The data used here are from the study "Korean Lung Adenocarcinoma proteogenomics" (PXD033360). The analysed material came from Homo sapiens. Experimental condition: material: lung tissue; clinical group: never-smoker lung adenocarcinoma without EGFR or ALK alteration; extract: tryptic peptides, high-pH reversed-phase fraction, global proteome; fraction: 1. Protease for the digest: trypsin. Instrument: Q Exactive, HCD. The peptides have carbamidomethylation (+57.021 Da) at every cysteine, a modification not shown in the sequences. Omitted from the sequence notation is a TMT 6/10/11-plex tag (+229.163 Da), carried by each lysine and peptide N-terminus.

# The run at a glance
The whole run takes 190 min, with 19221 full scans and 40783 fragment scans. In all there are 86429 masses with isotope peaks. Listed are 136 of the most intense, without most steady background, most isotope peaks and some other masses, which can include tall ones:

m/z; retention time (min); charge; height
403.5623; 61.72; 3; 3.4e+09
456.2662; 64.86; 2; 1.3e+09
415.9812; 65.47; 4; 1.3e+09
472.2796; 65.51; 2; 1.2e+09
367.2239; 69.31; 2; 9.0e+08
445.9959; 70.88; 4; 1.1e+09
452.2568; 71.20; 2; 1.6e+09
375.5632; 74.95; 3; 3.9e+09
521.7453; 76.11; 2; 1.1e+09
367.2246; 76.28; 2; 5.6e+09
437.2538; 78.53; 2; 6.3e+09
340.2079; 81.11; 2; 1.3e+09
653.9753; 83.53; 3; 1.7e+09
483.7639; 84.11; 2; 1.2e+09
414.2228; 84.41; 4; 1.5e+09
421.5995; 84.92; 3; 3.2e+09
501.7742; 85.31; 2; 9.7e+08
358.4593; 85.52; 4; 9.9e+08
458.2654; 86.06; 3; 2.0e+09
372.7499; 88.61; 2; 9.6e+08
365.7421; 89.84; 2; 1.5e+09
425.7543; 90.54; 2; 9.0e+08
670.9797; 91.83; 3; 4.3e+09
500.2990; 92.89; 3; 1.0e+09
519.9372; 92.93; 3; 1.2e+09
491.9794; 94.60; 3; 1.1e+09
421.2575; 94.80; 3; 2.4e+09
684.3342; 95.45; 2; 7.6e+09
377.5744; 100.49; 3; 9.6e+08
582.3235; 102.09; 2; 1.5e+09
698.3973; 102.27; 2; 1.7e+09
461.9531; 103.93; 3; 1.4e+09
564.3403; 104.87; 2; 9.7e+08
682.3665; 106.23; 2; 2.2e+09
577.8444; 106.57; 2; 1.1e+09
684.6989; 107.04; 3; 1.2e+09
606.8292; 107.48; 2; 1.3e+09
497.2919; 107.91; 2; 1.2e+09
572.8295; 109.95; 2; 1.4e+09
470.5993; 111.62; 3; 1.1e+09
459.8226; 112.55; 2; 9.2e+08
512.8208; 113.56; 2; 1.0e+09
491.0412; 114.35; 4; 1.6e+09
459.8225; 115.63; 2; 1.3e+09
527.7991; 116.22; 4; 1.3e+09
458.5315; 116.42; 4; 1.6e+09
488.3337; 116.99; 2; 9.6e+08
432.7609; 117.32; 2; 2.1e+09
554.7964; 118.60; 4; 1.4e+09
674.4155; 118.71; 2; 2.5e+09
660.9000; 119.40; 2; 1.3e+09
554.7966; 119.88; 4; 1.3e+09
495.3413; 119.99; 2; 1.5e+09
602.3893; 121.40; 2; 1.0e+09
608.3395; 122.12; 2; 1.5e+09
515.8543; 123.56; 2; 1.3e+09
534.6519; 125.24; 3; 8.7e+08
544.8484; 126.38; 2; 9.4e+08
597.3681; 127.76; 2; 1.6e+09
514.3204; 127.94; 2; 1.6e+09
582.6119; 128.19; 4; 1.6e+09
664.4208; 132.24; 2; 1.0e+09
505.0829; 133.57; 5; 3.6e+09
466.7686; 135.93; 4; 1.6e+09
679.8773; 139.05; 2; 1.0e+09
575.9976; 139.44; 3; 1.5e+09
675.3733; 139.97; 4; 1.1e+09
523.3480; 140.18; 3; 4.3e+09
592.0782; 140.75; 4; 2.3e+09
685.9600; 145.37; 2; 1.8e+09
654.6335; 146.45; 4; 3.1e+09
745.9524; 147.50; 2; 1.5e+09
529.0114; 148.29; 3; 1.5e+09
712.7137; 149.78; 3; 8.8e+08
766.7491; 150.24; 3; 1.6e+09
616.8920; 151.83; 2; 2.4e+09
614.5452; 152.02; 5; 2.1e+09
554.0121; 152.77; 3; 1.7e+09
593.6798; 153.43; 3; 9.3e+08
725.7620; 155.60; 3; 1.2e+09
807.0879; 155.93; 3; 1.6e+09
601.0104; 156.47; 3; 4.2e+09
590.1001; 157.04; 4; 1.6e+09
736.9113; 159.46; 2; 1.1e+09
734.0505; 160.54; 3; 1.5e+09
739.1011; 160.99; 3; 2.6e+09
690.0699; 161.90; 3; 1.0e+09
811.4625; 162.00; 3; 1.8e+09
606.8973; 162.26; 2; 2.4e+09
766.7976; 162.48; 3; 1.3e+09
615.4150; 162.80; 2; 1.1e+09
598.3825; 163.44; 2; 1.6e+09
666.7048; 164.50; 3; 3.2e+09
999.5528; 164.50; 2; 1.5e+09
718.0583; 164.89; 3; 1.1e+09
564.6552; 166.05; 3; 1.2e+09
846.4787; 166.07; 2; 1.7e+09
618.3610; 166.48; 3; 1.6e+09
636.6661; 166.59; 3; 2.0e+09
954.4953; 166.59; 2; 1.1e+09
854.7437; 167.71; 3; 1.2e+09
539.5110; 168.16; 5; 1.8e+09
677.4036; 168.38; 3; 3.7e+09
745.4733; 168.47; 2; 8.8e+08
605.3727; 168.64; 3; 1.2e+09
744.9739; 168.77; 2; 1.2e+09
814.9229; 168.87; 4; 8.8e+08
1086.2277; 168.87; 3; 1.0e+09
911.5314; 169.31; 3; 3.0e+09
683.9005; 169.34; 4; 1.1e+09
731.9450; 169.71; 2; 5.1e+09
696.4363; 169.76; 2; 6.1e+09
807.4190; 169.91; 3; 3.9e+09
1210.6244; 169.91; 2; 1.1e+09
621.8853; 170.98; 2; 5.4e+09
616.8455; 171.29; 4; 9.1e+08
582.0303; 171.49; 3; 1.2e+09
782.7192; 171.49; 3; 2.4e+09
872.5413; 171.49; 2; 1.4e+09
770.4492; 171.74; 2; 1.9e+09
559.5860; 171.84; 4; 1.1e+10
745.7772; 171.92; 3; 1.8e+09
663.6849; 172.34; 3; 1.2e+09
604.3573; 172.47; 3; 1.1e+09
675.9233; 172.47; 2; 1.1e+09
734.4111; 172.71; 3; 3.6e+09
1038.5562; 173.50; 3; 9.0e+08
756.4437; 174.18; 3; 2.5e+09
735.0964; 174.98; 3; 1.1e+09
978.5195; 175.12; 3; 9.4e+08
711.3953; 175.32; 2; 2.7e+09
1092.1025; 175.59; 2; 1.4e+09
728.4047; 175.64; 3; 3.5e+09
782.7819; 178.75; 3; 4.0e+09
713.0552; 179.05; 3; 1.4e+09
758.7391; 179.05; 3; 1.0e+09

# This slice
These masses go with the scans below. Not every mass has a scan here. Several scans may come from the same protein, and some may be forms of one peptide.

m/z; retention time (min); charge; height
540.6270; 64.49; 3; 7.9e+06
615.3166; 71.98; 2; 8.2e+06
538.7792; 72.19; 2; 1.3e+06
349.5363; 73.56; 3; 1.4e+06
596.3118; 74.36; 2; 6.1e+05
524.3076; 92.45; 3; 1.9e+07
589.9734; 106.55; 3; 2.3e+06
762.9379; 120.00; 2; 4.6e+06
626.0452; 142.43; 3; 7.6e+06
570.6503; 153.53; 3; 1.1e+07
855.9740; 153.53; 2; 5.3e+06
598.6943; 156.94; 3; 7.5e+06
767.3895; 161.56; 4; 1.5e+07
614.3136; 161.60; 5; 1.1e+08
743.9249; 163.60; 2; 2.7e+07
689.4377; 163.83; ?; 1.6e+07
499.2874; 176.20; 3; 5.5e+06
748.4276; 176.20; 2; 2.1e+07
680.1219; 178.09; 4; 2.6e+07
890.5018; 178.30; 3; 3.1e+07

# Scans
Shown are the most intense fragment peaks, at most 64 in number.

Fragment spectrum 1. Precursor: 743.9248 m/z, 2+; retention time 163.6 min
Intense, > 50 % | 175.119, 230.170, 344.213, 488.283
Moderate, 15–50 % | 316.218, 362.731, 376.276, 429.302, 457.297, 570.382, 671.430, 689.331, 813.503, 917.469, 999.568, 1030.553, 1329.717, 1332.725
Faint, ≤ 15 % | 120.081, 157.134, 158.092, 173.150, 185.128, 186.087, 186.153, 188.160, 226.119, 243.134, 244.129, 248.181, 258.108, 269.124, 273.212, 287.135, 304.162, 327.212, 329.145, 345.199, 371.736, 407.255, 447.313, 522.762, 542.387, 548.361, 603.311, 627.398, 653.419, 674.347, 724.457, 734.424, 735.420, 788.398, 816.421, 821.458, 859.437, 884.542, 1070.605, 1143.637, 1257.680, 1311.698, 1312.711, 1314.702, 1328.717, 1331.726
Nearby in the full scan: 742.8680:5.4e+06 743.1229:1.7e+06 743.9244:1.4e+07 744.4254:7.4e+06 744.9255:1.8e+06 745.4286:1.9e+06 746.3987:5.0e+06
Matched peaks: 157.134 (AI-CO internal), 158.092 (y1-NH3), 175.119 (y1), 185.128 (AI internal), 226.119 (TAA-H2O internal), 230.170 (intact tag), 243.134 (IE internal), 244.129 (TAA internal), 258.108 (AAD internal), 287.135 (y2-NH3), 304.162 (y2), 316.218 (a1), 329.145 (AAAD internal), 344.213 (b1), 429.302 (a2), 457.297 (b2), 488.283 (y4), 542.387 (a3), 570.382 (b3), 603.311 (y5), 653.419 (b4-H2O), 671.430 (b4), 674.347 (y6), 724.457 (b5-H2O), 813.503 (b6), 816.421 (y8), 884.542 (b7), 917.469 (y9), 999.568 (b8), 1030.553 (y10), 1070.605 (b9), 1143.637 (y11)
Likeliest peptide: NLLTAAADAIER - 0.99
Source protein: ATP-binding cassette sub-family D member 1 (ABCD1, P33897)

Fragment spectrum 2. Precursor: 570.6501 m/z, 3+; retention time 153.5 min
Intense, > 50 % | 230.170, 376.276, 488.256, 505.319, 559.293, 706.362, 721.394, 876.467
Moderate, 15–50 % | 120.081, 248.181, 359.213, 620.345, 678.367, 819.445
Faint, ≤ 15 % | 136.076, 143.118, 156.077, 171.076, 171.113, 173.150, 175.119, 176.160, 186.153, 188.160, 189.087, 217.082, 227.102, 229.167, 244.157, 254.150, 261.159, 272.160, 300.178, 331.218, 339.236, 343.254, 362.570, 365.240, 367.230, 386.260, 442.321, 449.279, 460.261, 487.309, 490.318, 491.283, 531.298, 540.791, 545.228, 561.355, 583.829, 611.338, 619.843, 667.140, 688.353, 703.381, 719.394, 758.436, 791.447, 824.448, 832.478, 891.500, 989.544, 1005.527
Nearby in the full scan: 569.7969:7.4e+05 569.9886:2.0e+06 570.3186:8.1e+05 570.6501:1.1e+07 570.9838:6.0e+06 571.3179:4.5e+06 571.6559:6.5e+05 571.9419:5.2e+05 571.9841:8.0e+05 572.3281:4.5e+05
Matched peaks: 120.081 (imm F), 143.118 (LG-CO internal), 171.113 (LG internal), 189.087 (TD-CO internal), 217.082 (TD internal), 230.170 (intact tag), 244.157 (y2-H2O(2+)), 254.150 (GIT-H2O internal), 261.159 (FL internal), 272.160 (GIT internal), 331.218 (a1), 359.213 (b1), 376.276 (y1), 460.261 (a2), 487.309 (y2-H2O), 488.256 (b2), 505.319 (y2), 531.298 (a3), 559.293 (b3), 620.345 (y3), 678.367 (a4), 688.353 (b4-H2O), 703.381 (y4-H2O), 706.362 (b4), 721.394 (y4), 791.447 (a5), 819.445 (b5), 876.467 (b6), 891.500 (y6), 989.544 (b7)
Likeliest peptide: EEAFLGITDEK - 0.99
Source protein: Mannose-binding protein C (MBL2, P11226)

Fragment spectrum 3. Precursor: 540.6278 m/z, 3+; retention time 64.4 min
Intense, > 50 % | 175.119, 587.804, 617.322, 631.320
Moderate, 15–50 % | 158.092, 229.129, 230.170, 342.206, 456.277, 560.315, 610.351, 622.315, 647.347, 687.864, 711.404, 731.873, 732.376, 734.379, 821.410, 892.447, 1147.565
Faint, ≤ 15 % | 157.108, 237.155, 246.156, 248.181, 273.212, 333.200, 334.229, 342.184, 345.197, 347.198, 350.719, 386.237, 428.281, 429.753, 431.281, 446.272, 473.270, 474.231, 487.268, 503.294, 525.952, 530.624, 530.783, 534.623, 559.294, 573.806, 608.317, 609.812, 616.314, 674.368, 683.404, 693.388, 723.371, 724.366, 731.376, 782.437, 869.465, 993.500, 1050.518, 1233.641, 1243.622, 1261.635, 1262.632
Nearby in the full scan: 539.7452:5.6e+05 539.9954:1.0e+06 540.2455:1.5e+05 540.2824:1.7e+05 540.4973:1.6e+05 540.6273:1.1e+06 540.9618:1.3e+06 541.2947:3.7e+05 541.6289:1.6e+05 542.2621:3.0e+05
Matched peaks: 157.108 (y1-H2O), 158.092 (y1-NH3), 175.119 (y1), 229.129 (y2-NH3), 230.170 (intact tag), 237.155 (b2(2+)), 246.156 (y2), 446.272 (y4), 456.277 (b2-NH3), 487.268 (b8(2+)), 503.294 (y5), 530.783 (b9(2+)), 534.623 (p-H2O(3+)), 559.294 (b10(2+)), 560.315 (y6), 587.804 (b11(2+)), 610.351 (b4-NH3), 622.315 (b12-H2O(2+)), 631.320 (b12(2+)), 647.347 (y7), 687.864 (b13(2+)), 711.404 (b5-NH3), 734.379 (y8), 782.437 (b6-NH3), 821.410 (y9), 869.465 (b7-NH3), 892.447 (y10), 993.500 (y11), 1050.518 (y12), 1147.565 (y13), 1233.641 (a12), 1243.622 (b12-H2O), 1261.635 (b12), 1262.632 (b12 isotope)
Likeliest peptide: SRPGTASSSGGSIAR - 0.99
Source protein: Nuclear receptor corepressor 2 (NCOR2, Q9Y618)

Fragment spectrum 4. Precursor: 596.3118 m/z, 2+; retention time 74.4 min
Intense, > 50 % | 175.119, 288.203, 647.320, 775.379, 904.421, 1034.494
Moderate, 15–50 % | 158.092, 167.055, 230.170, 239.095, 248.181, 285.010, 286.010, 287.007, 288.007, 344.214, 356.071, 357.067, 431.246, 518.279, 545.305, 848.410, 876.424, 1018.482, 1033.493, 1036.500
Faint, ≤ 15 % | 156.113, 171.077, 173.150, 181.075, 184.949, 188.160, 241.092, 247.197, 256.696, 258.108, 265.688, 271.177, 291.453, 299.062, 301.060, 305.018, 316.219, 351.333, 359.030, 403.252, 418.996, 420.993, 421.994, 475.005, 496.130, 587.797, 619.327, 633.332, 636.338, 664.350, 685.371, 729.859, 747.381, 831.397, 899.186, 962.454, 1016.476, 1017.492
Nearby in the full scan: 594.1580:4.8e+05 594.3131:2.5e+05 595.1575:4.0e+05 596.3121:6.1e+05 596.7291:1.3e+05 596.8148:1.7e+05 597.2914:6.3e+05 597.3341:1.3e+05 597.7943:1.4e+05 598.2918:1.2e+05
Matched peaks: 158.092 (y1-NH3), 175.119 (y1), 230.170 (intact tag), 258.108 (EQ internal), 271.177 (y2-NH3), 288.203 (y2), 316.219 (a1), 344.214 (b1), 403.252 (a2), 431.246 (b2), 518.279 (b3), 545.305 (y4), 587.797 (p-NH3(2+)), 619.327 (a4), 647.320 (b4), 747.381 (a5), 775.379 (b5), 848.410 (y7), 876.424 (a6), 904.421 (b6)
Likeliest peptide: NSSEQELR - 0.99
Source protein: Endophilin-B1 (SH3GLB1, Q9Y371)

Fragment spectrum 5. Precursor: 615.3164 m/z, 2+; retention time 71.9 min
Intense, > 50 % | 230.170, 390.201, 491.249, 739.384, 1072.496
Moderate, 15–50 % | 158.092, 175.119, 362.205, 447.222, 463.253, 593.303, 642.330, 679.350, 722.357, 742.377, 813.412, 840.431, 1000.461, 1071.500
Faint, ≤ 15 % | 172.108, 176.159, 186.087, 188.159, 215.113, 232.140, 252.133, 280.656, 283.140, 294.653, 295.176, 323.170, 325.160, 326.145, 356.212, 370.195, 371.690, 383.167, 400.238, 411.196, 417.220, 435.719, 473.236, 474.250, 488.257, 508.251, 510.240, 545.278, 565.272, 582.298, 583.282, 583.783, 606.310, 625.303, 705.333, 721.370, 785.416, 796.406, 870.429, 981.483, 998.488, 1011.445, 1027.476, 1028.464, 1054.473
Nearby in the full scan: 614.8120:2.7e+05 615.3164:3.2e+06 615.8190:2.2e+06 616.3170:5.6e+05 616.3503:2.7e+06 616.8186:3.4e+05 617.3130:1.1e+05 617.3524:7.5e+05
Matched peaks: 158.092 (y1-NH3), 175.119 (y1), 186.087 (GQ internal), 215.113 (y2-NH3), 230.170 (intact tag), 232.140 (y2), 252.133 (PPG internal), 283.140 (PGAG internal), 323.170 (PPGA internal), 362.205 (a1), 370.195 (y8(2+)), 390.201 (b1), 411.196 (PGAGQ internal), 417.220 (y4), 463.253 (a2), 473.236 (b2-H2O), 488.257 (y5), 491.249 (b2), 508.251 (PPGAGQ internal), 545.278 (y6), 606.310 (p-H2O(2+)), 625.303 (y7-NH3), 642.330 (y7), 722.357 (y8-NH3), 739.384 (y8), 742.377 (b5), 785.416 (a6), 813.412 (b6), 840.431 (y9), 870.429 (b7), 998.488 (b8)
Likeliest peptide: CTPPGAGQGR - 0.99
Source protein: Matrix-remodeling-associated protein 5 (MXRA5, Q9NR99)

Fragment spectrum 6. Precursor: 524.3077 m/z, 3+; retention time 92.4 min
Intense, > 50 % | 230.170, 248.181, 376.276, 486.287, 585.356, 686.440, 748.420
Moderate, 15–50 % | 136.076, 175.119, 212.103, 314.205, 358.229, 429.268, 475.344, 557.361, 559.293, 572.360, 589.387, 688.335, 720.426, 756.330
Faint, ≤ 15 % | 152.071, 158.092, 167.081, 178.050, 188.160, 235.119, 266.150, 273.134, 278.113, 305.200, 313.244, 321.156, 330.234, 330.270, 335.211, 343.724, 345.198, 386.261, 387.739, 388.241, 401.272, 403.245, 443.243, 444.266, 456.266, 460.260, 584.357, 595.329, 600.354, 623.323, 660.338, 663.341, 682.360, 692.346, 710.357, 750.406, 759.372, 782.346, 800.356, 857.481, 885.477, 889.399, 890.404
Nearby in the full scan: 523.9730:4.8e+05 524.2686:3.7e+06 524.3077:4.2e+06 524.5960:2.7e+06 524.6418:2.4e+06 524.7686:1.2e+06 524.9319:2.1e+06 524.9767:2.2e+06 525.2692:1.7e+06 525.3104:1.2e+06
Matched peaks: 136.076 (imm Y), 212.103 (PN internal), 230.170 (intact tag), 235.119 (HP internal), 330.234 (a1), 335.211 (y4-NH3(2+)), 343.724 (y4(2+)), 358.229 (b1), 376.276 (y1), 401.272 (a2), 429.268 (b2), 443.243 (b6(2+)), 475.344 (y2), 486.287 (b3), 557.361 (a4), 572.360 (y3-NH3), 585.356 (b4), 589.387 (y3), 686.440 (y4), 720.426 (a5), 748.420 (b5), 857.481 (a6), 885.477 (b6)
Likeliest peptide: QAGVYHPNVK - 0.99
Source protein: Cytosolic 5'-nucleotidase 3A (NT5C3A, Q9H0P0)

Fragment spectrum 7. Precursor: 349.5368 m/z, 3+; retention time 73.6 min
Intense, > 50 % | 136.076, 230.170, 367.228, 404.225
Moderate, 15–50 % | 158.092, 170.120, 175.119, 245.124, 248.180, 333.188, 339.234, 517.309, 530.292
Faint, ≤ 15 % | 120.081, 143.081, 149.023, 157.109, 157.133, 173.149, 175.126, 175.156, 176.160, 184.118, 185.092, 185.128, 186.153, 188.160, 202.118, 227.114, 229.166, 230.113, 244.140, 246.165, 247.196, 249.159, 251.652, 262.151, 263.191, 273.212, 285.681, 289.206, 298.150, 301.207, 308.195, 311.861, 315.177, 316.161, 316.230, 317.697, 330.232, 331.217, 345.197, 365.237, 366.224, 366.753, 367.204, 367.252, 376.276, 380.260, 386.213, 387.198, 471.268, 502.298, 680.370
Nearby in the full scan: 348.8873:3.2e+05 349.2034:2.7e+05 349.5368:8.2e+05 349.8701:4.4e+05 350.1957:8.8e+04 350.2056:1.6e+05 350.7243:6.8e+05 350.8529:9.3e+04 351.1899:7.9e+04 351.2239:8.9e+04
Matched peaks: 136.076 (imm Y), 143.081 (AA internal), 157.109 (y1-H2O), 157.133 (LA-CO internal), 158.092 (y1-NH3), 175.119 (y1), 184.118 (b1(2+)), 185.128 (LA internal), 230.113 (AAS internal), 230.170 (intact tag), 244.140 (y2-H2O), 245.124 (y2-NH3), 262.151 (y2), 315.177 (y3-H2O), 316.161 (y3-NH3), 333.188 (y3), 339.234 (a1), 367.228 (b1), 386.213 (y4-H2O), 387.198 (y4-NH3), 404.225 (y4), 502.298 (a2), 517.309 (y5), 530.292 (b2), 680.370 (y6)
Likeliest peptide: HYLAASR - 0.99
Source protein: Arf-GAP with coiled-coil, ANK repeat and PH domain-containing protein 1 (ACAP1, Q15027)

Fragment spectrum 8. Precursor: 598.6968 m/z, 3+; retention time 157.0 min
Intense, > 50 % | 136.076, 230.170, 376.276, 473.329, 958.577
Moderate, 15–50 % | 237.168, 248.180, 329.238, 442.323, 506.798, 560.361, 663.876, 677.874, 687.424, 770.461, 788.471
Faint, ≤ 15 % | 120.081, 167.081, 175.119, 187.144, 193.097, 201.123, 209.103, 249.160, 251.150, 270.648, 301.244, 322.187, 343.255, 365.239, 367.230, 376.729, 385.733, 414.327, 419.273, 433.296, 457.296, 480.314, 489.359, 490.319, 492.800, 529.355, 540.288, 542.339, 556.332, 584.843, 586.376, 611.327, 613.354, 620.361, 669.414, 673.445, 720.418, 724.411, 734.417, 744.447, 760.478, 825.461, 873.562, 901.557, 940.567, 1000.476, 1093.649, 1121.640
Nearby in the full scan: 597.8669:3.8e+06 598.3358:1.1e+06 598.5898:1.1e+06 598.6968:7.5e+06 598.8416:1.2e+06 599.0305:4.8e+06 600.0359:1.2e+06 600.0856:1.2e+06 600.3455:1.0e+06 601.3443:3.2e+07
Matched peaks: 136.076 (imm Y), 201.123 (IS internal), 230.170 (intact tag), 237.168 (y2(2+)), 301.244 (a1), 329.238 (b1), 376.276 (y1), 414.327 (a2), 442.323 (b2), 473.329 (y2), 529.355 (b3), 560.361 (y3), 586.376 (b4), 669.414 (b5-H2O), 673.445 (y4), 687.424 (b5), 760.478 (a6), 770.461 (b6-H2O), 788.471 (b6), 873.562 (a7), 901.557 (b7), 940.567 (b8-H2O), 958.577 (b8), 1093.649 (a9), 1121.640 (b9)
Likeliest peptide: VISGTTLGYLSPK - 0.99
Source protein: Double-stranded RNA-binding protein Staufen homolog 2 (STAU2, Q9NUL3)

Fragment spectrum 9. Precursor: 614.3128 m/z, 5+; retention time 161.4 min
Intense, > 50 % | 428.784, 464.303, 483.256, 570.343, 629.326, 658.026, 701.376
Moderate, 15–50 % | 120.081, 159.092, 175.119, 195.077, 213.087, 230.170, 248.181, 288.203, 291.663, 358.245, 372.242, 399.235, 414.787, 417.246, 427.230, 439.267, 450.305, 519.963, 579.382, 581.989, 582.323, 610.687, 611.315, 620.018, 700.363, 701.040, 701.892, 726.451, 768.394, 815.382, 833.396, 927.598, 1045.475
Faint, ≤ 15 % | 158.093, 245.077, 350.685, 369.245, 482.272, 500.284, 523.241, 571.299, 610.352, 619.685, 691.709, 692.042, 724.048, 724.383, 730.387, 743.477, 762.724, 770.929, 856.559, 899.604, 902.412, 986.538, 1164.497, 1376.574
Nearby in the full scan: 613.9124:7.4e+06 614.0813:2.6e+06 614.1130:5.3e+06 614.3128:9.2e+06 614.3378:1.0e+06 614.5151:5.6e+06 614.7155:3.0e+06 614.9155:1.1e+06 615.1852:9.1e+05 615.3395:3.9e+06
Matched peaks: 120.081 (imm F), 158.093 (y1-NH3), 159.092 (imm W), 175.119 (y1), 213.087 (PD internal), 230.170 (intact tag), 245.077 (DE internal), 288.203 (y2), 372.242 (b4(2+)), 399.235 (y3-H2O), 417.246 (y3), 428.784 (b5(2+)), 464.303 (b6(2+)), 500.284 (y4-CH4SO), 519.963 (b11(3+)), 570.343 (b8(2+)), 571.299 (DRWL internal), 579.382 (b3-NH3), 581.989 (b12(3+)), 582.323 (b12(3+) isotope), 619.685 (b13(3+)), 620.018 (b13(3+) isotope), 629.326 (y5-CH4SO), 658.026 (b14(3+)), 700.363 (y6-CH4SO), 701.040 (b15(3+)), 701.376 (b15(3+) isotope), 726.451 (b4-NH3), 743.477 (b4), 768.394 (b17(3+)), 770.929 (b11-NH3(2+)), 856.559 (b5), 899.604 (a6), 927.598 (b6), 986.538 (b14(2+))
Likeliest peptide: RPLFLAPDFDRWLDESDAEM[+15.9949]ELR with an M+1 precursor - 0.95
Source protein: Very-long-chain (3R)-3-hydroxyacyl-CoA dehydratase 3 (HACD3, Q9P035)

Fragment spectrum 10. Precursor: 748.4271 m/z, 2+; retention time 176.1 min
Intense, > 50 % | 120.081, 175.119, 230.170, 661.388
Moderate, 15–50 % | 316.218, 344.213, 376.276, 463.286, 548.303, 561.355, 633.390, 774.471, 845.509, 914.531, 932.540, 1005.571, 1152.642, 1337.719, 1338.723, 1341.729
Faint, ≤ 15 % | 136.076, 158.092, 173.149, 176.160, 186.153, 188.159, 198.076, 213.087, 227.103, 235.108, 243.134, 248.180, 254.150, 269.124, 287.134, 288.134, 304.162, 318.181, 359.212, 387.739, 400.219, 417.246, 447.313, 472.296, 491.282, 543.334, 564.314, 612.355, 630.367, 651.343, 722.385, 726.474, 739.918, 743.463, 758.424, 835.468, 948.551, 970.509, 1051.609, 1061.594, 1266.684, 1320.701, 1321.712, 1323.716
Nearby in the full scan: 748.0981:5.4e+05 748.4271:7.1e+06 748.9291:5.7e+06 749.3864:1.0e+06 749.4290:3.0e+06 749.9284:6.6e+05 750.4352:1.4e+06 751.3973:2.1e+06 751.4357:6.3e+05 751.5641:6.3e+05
Matched peaks: 120.081 (imm F), 158.092 (y1-NH3), 175.119 (y1), 230.170 (intact tag), 235.108 (SF internal), 243.134 (LE internal), 287.134 (y2-NH3), 304.162 (y2), 316.218 (a1), 318.181 (FGL internal), 344.213 (b1), 400.219 (y3-NH3), 417.246 (y3), 463.286 (a2), 491.282 (b2), 548.303 (b3), 564.314 (y4), 633.390 (a4), 651.343 (y5), 661.388 (b4), 722.385 (y6), 739.918 (p-NH3(2+)), 774.471 (b5), 835.468 (y7), 845.509 (b6), 914.531 (b7-H2O), 932.540 (b7), 948.551 (y8), 1005.571 (y9), 1061.594 (b8-H2O), 1152.642 (y10)
Likeliest peptide: NFGLIASFLER - 0.99
Source protein: Nuclear receptor corepressor 2 (NCOR2, Q9Y618)

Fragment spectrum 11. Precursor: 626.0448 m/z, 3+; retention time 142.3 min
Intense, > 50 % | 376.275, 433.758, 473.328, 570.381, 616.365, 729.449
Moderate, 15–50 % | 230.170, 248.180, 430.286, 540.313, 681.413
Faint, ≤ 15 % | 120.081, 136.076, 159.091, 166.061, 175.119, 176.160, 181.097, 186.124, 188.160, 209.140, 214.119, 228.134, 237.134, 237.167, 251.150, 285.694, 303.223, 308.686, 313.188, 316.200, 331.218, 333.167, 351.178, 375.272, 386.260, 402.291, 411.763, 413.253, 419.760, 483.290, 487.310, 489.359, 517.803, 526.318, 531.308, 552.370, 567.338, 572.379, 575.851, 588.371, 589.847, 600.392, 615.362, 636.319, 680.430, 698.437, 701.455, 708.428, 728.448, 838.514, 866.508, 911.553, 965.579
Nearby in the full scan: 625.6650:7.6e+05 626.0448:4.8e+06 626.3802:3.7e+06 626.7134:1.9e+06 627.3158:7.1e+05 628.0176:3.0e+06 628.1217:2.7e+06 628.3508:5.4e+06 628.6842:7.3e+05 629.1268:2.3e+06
Matched peaks: 159.091 (imm W), 186.124 (VN-CO internal), 209.140 (HV-CO internal), 214.119 (VN internal), 228.134 (VQ internal), 230.170 (intact tag), 237.134 (HV internal), 237.167 (y2(2+)), 251.150 (IH internal), 285.694 (y3(2+)), 303.223 (a1), 313.188 (VNV internal), 331.218 (b1), 351.178 (HVN internal), 376.275 (y1), 402.291 (a2), 430.286 (b2), 433.758 (b5(2+)), 473.328 (y2), 483.290 (b6(2+)), 531.308 (b7-H2O(2+)), 540.313 (b7(2+)), 552.370 (y3-H2O), 570.381 (y3), 588.371 (a3), 589.847 (b8(2+)), 616.365 (b3), 680.430 (y4-H2O), 681.413 (y4-NH3), 698.437 (y4), 701.455 (a4), 729.449 (b4), 838.514 (a5), 866.508 (b5), 911.553 (y6), 965.579 (b6)
Likeliest peptide: TVWIHVNVQPPK - 0.99
Source protein: Matrix-remodeling-associated protein 5 (MXRA5, Q9NR99)

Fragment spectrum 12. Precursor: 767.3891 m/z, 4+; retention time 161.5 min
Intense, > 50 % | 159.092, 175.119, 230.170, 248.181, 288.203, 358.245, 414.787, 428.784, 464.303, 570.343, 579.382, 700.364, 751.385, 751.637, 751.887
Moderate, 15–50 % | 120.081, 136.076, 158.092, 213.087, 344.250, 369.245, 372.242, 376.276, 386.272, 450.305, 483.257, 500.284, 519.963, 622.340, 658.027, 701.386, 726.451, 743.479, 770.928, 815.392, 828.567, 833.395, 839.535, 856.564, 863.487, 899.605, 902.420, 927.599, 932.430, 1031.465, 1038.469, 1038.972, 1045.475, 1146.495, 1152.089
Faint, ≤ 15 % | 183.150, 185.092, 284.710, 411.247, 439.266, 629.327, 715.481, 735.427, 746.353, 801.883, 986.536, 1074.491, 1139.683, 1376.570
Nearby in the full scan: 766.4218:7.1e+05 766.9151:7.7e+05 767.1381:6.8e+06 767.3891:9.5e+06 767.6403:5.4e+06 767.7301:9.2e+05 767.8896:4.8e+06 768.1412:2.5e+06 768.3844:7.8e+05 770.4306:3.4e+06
Matched peaks: 120.081 (imm F), 158.092 (y1-NH3), 159.092 (imm W), 175.119 (y1), 185.092 (PD-CO internal), 213.087 (PD internal), 230.170 (intact tag), 288.203 (y2), 372.242 (b4(2+)), 386.272 (b1), 428.784 (b5(2+)), 464.303 (b6(2+)), 500.284 (y4-CH4SO), 519.963 (b11(3+)), 570.343 (b8(2+)), 579.382 (b3-NH3), 629.327 (y5-CH4SO), 658.027 (b14(3+)), 700.364 (y6-CH4SO), 701.386 (b10(2+)), 715.481 (a4), 726.451 (b4-NH3), 743.479 (b4), 746.353 (y6-H2O), 751.385 (p-CH4SO(4+)), 751.637 (p-CH4SO(4+) isotope), 751.887 (p-CH4SO(4+) 2nd isotope), 770.928 (b11-NH3(2+)), 815.392 (y7-CH4SO), 828.567 (a5), 839.535 (b5-NH3), 856.564 (b5), 899.605 (a6), 902.420 (y8-CH4SO), 927.599 (b6), 986.536 (b14(2+)), 1031.465 (y9-CH4SO), 1139.683 (b8), 1146.495 (y10-CH4SO), 1152.089 (b17(2+))
Likeliest peptide: RPLFLAPDFDRWLDESDAEM[+15.9949]ELR - 0.90
Source protein: Very-long-chain (3R)-3-hydroxyacyl-CoA dehydratase 3 (HACD3, Q9P035)

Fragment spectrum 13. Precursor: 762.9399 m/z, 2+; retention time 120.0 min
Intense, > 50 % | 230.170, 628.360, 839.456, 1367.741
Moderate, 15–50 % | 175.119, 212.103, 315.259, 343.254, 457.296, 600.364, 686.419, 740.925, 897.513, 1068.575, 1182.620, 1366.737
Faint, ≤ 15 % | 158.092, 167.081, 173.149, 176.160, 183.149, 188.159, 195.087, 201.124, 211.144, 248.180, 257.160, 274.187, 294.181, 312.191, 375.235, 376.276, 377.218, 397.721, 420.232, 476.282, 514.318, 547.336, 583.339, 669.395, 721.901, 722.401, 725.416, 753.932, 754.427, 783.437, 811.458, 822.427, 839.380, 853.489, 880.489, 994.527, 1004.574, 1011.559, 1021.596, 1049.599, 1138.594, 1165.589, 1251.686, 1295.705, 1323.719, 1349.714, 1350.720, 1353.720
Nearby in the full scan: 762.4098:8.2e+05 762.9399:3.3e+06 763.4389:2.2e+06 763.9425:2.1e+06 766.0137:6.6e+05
Matched peaks: 158.092 (y1-NH3), 175.119 (y1), 183.149 (PI-CO internal), 201.124 (TV internal), 211.144 (PI internal), 212.103 (NP internal), 230.170 (intact tag), 257.160 (y2-NH3), 274.187 (y2), 294.181 (PIT-H2O internal), 312.191 (PIT internal), 315.259 (a1), 343.254 (b1), 375.235 (y3), 457.296 (b2), 476.282 (y4), 514.318 (b3), 600.364 (a4), 628.360 (b4), 669.395 (y6-NH3), 686.419 (y6), 725.416 (b5), 753.932 (p-H2O(2+)), 754.427 (p-NH3(2+)), 783.437 (y7-NH3), 811.458 (a6), 822.427 (b6-NH3), 839.456 (b6), 880.489 (y8-NH3), 897.513 (y8), 994.527 (y9-NH3), 1011.559 (y9), 1021.596 (a8), 1049.599 (b8), 1068.575 (y10), 1165.589 (y11-NH3), 1182.620 (y11), 1251.686 (b10)
Likeliest peptide: INGNPNPITTVR - 0.99
Source protein: Matrix-remodeling-associated protein 5 (MXRA5, Q9NR99)

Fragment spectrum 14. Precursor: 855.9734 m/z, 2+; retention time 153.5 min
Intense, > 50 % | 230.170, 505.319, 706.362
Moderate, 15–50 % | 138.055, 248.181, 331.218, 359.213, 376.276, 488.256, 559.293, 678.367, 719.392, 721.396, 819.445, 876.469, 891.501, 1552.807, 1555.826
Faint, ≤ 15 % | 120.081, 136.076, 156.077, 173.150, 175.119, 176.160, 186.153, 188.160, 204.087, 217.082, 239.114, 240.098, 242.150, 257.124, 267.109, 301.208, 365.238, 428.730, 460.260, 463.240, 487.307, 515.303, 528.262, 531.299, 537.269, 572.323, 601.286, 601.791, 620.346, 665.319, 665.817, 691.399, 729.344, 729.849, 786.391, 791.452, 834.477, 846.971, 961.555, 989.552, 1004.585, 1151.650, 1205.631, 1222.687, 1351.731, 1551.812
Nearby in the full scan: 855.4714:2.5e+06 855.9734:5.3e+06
Matched peaks: 120.081 (imm F), 217.082 (TD internal), 230.170 (intact tag), 331.218 (a1), 359.213 (b1), 376.276 (y1), 460.260 (a2), 487.307 (y2-H2O), 488.256 (b2), 505.319 (y2), 531.299 (a3), 559.293 (b3), 620.346 (y3), 678.367 (a4), 706.362 (b4), 721.396 (y4), 791.452 (a5), 819.445 (b5), 834.477 (y5), 876.469 (b6), 891.501 (y6), 961.555 (a7), 989.552 (b7), 1004.585 (y7), 1151.650 (y8), 1205.631 (b9), 1222.687 (y9), 1351.731 (y10)
Likeliest peptide: EEAFLGITDEK with an M+1 precursor - 0.99
Source protein: Mannose-binding protein C (MBL2, P11226)

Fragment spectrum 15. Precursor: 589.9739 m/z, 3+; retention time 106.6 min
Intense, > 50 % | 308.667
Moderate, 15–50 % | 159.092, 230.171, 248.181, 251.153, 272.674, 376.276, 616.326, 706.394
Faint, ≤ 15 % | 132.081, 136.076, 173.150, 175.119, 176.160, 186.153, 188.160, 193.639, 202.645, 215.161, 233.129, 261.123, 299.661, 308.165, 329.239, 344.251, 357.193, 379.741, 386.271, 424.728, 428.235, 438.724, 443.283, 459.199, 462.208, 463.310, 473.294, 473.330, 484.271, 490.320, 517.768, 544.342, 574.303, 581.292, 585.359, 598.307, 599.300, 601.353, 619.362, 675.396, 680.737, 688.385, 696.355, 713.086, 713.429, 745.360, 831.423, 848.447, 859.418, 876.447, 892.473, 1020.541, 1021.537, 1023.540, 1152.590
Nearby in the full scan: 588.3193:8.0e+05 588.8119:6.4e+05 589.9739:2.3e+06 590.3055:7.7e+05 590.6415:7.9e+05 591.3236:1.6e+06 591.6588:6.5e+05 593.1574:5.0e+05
Matched peaks: 136.076 (imm Y), 159.092 (imm W), 193.639 (b1(2+)), 230.171 (intact tag), 233.129 (PY-CO internal), 251.153 (b2(2+)), 261.123 (PY internal), 299.661 (b3-H2O(2+)), 308.667 (b3(2+)), 357.193 (b4(2+)), 376.276 (y1), 386.271 (b1), 438.724 (b5(2+)), 484.271 (b2-NH3), 490.320 (y2), 599.300 (b3-NH3), 601.353 (y3-H2O), 616.326 (b3), 619.362 (y3), 688.385 (y4-H2O), 696.355 (b4-NH3), 706.394 (y4), 848.447 (a5), 859.418 (b5-NH3), 876.447 (b5), 892.473 (y5), 1152.590 (y7)
Likeliest peptide: RDDPYWSENK - 0.99
Source protein: SAFB-like transcription modulator (SLTM, Q9NWH9)

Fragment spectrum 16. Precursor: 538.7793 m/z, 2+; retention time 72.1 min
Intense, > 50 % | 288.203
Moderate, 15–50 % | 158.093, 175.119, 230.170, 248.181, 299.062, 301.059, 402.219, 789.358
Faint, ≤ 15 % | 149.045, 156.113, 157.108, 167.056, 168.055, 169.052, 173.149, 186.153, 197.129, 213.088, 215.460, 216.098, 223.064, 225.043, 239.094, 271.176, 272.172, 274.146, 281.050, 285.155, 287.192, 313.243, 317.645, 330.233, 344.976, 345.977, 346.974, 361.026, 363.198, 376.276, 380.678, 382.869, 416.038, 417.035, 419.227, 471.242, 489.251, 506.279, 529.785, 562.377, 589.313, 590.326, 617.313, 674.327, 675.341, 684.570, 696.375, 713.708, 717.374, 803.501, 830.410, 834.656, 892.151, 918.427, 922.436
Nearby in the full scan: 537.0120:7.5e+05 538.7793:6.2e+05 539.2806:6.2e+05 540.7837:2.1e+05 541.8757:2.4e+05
Matched peaks: 157.108 (y1-H2O), 158.093 (y1-NH3), 175.119 (y1), 216.098 (SQ internal), 230.170 (intact tag), 271.176 (y2-NH3), 287.192 (b1), 288.203 (y2), 402.219 (b2), 471.242 (b3-H2O), 489.251 (b3), 589.313 (a4), 617.313 (b4), 674.327 (b5), 675.341 (y6), 789.358 (b6)
Likeliest peptide: GDSQGDLR - 0.99
Source protein: Cytosolic 5'-nucleotidase 3A (NT5C3A, Q9H0P0)

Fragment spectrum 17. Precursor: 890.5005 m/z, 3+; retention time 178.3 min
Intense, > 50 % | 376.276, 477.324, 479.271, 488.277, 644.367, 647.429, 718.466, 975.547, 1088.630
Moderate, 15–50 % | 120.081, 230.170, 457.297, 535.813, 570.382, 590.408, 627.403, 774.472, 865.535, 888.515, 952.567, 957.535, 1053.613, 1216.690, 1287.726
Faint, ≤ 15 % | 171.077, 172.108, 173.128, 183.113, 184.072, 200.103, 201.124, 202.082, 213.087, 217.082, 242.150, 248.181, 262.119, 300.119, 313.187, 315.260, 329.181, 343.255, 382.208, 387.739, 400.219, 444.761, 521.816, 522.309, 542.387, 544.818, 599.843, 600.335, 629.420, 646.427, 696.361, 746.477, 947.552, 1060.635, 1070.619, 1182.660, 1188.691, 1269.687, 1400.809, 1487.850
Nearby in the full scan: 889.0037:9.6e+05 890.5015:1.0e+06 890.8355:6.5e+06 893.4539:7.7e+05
Matched peaks: 120.081 (imm F), 172.108 (QA-CO internal), 173.128 (SI-CO internal), 183.113 (SI-H2O internal), 184.072 (NS-H2O internal), 200.103 (QA internal), 201.124 (SI internal), 202.082 (NS internal), 217.082 (SE internal), 230.170 (intact tag), 242.150 (IQ internal), 262.119 (FN internal), 313.187 (IQA internal), 315.260 (a1), 329.181 (SIQ internal), 343.255 (b1), 376.276 (y1), 400.219 (SIQA internal), 457.297 (b2), 477.324 (y2), 542.387 (a3), 570.382 (b3), 590.408 (y3), 627.403 (b4), 629.420 (y4-H2O), 647.429 (y4), 718.466 (y5), 746.477 (a5), 774.472 (b5), 865.535 (y6), 888.515 (b6), 947.552 (a7), 952.567 (y7), 957.535 (b7-H2O), 975.547 (b7), 1053.613 (y8), 1060.635 (a8), 1070.619 (b8-H2O), 1088.630 (b8), 1182.660 (y9), 1188.691 (a9), 1216.690 (b9), 1269.687 (y10), 1287.726 (b10), 1400.809 (b11), 1487.850 (b12)
Likeliest peptide: INLGFNSIQALSETSFAGLTK - 0.99
Source protein: Matrix-remodeling-associated protein 5 (MXRA5, Q9NR99)

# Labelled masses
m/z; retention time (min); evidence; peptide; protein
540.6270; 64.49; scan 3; SRPGTASSSGGSIAR; NCOR2
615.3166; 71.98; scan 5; CTPPGAGQGR; MXRA5
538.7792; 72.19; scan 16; GDSQGDLR; NT5C3A
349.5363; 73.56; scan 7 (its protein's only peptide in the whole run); HYLAASR; ACAP1 (rests on one peptide)
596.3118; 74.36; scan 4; NSSEQELR; SH3GLB1
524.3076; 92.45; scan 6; QAGVYHPNVK; NT5C3A
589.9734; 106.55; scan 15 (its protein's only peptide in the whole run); RDDPYWSENK; SLTM (rests on one peptide)
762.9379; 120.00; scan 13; INGNPNPITTVR; MXRA5
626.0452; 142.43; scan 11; TVWIHVNVQPPK; MXRA5
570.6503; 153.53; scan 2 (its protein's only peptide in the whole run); EEAFLGITDEK; MBL2 (rests on one peptide)
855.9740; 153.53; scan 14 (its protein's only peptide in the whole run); EEAFLGITDEK with an M+1 precursor; MBL2 (rests on one peptide)
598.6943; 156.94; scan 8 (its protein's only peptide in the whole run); VISGTTLGYLSPK; STAU2 (rests on one peptide)
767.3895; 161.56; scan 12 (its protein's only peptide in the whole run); RPLFLAPDFDRWLDESDAEM[+15.9949]ELR; HACD3 (rests on one peptide)
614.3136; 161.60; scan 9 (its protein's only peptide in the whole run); RPLFLAPDFDRWLDESDAEM[+15.9949]ELR with an M+1 precursor; HACD3 (rests on one peptide)
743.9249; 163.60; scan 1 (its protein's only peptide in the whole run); NLLTAAADAIER; ABCD1 (rests on one peptide)
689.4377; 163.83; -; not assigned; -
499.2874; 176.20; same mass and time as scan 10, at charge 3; NFGLIASFLER; NCOR2
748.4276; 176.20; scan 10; NFGLIASFLER; NCOR2
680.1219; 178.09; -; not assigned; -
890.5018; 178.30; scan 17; INLGFNSIQALSETSFAGLTK; MXRA5

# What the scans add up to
- Scans 3 and 10: 2 peptides of Nuclear receptor corepressor 2 (NCOR2, Q9Y618). These scans cover residues 450-460 and 1510-1524 of its 2514 residues.
- Scans 5, 11, 13 and 17: 4 peptides of Matrix-remodeling-associated protein 5 (MXRA5, Q9NR99). These scans cover residues 60-80, 2430-2453 and 2659-2668 of its 2828 residues.
- Scans 6 and 16: 2 peptides of Cytosolic 5'-nucleotidase 3A (NT5C3A, Q9H0P0). These scans cover residues 216-225 and 276-283 of its 336 residues.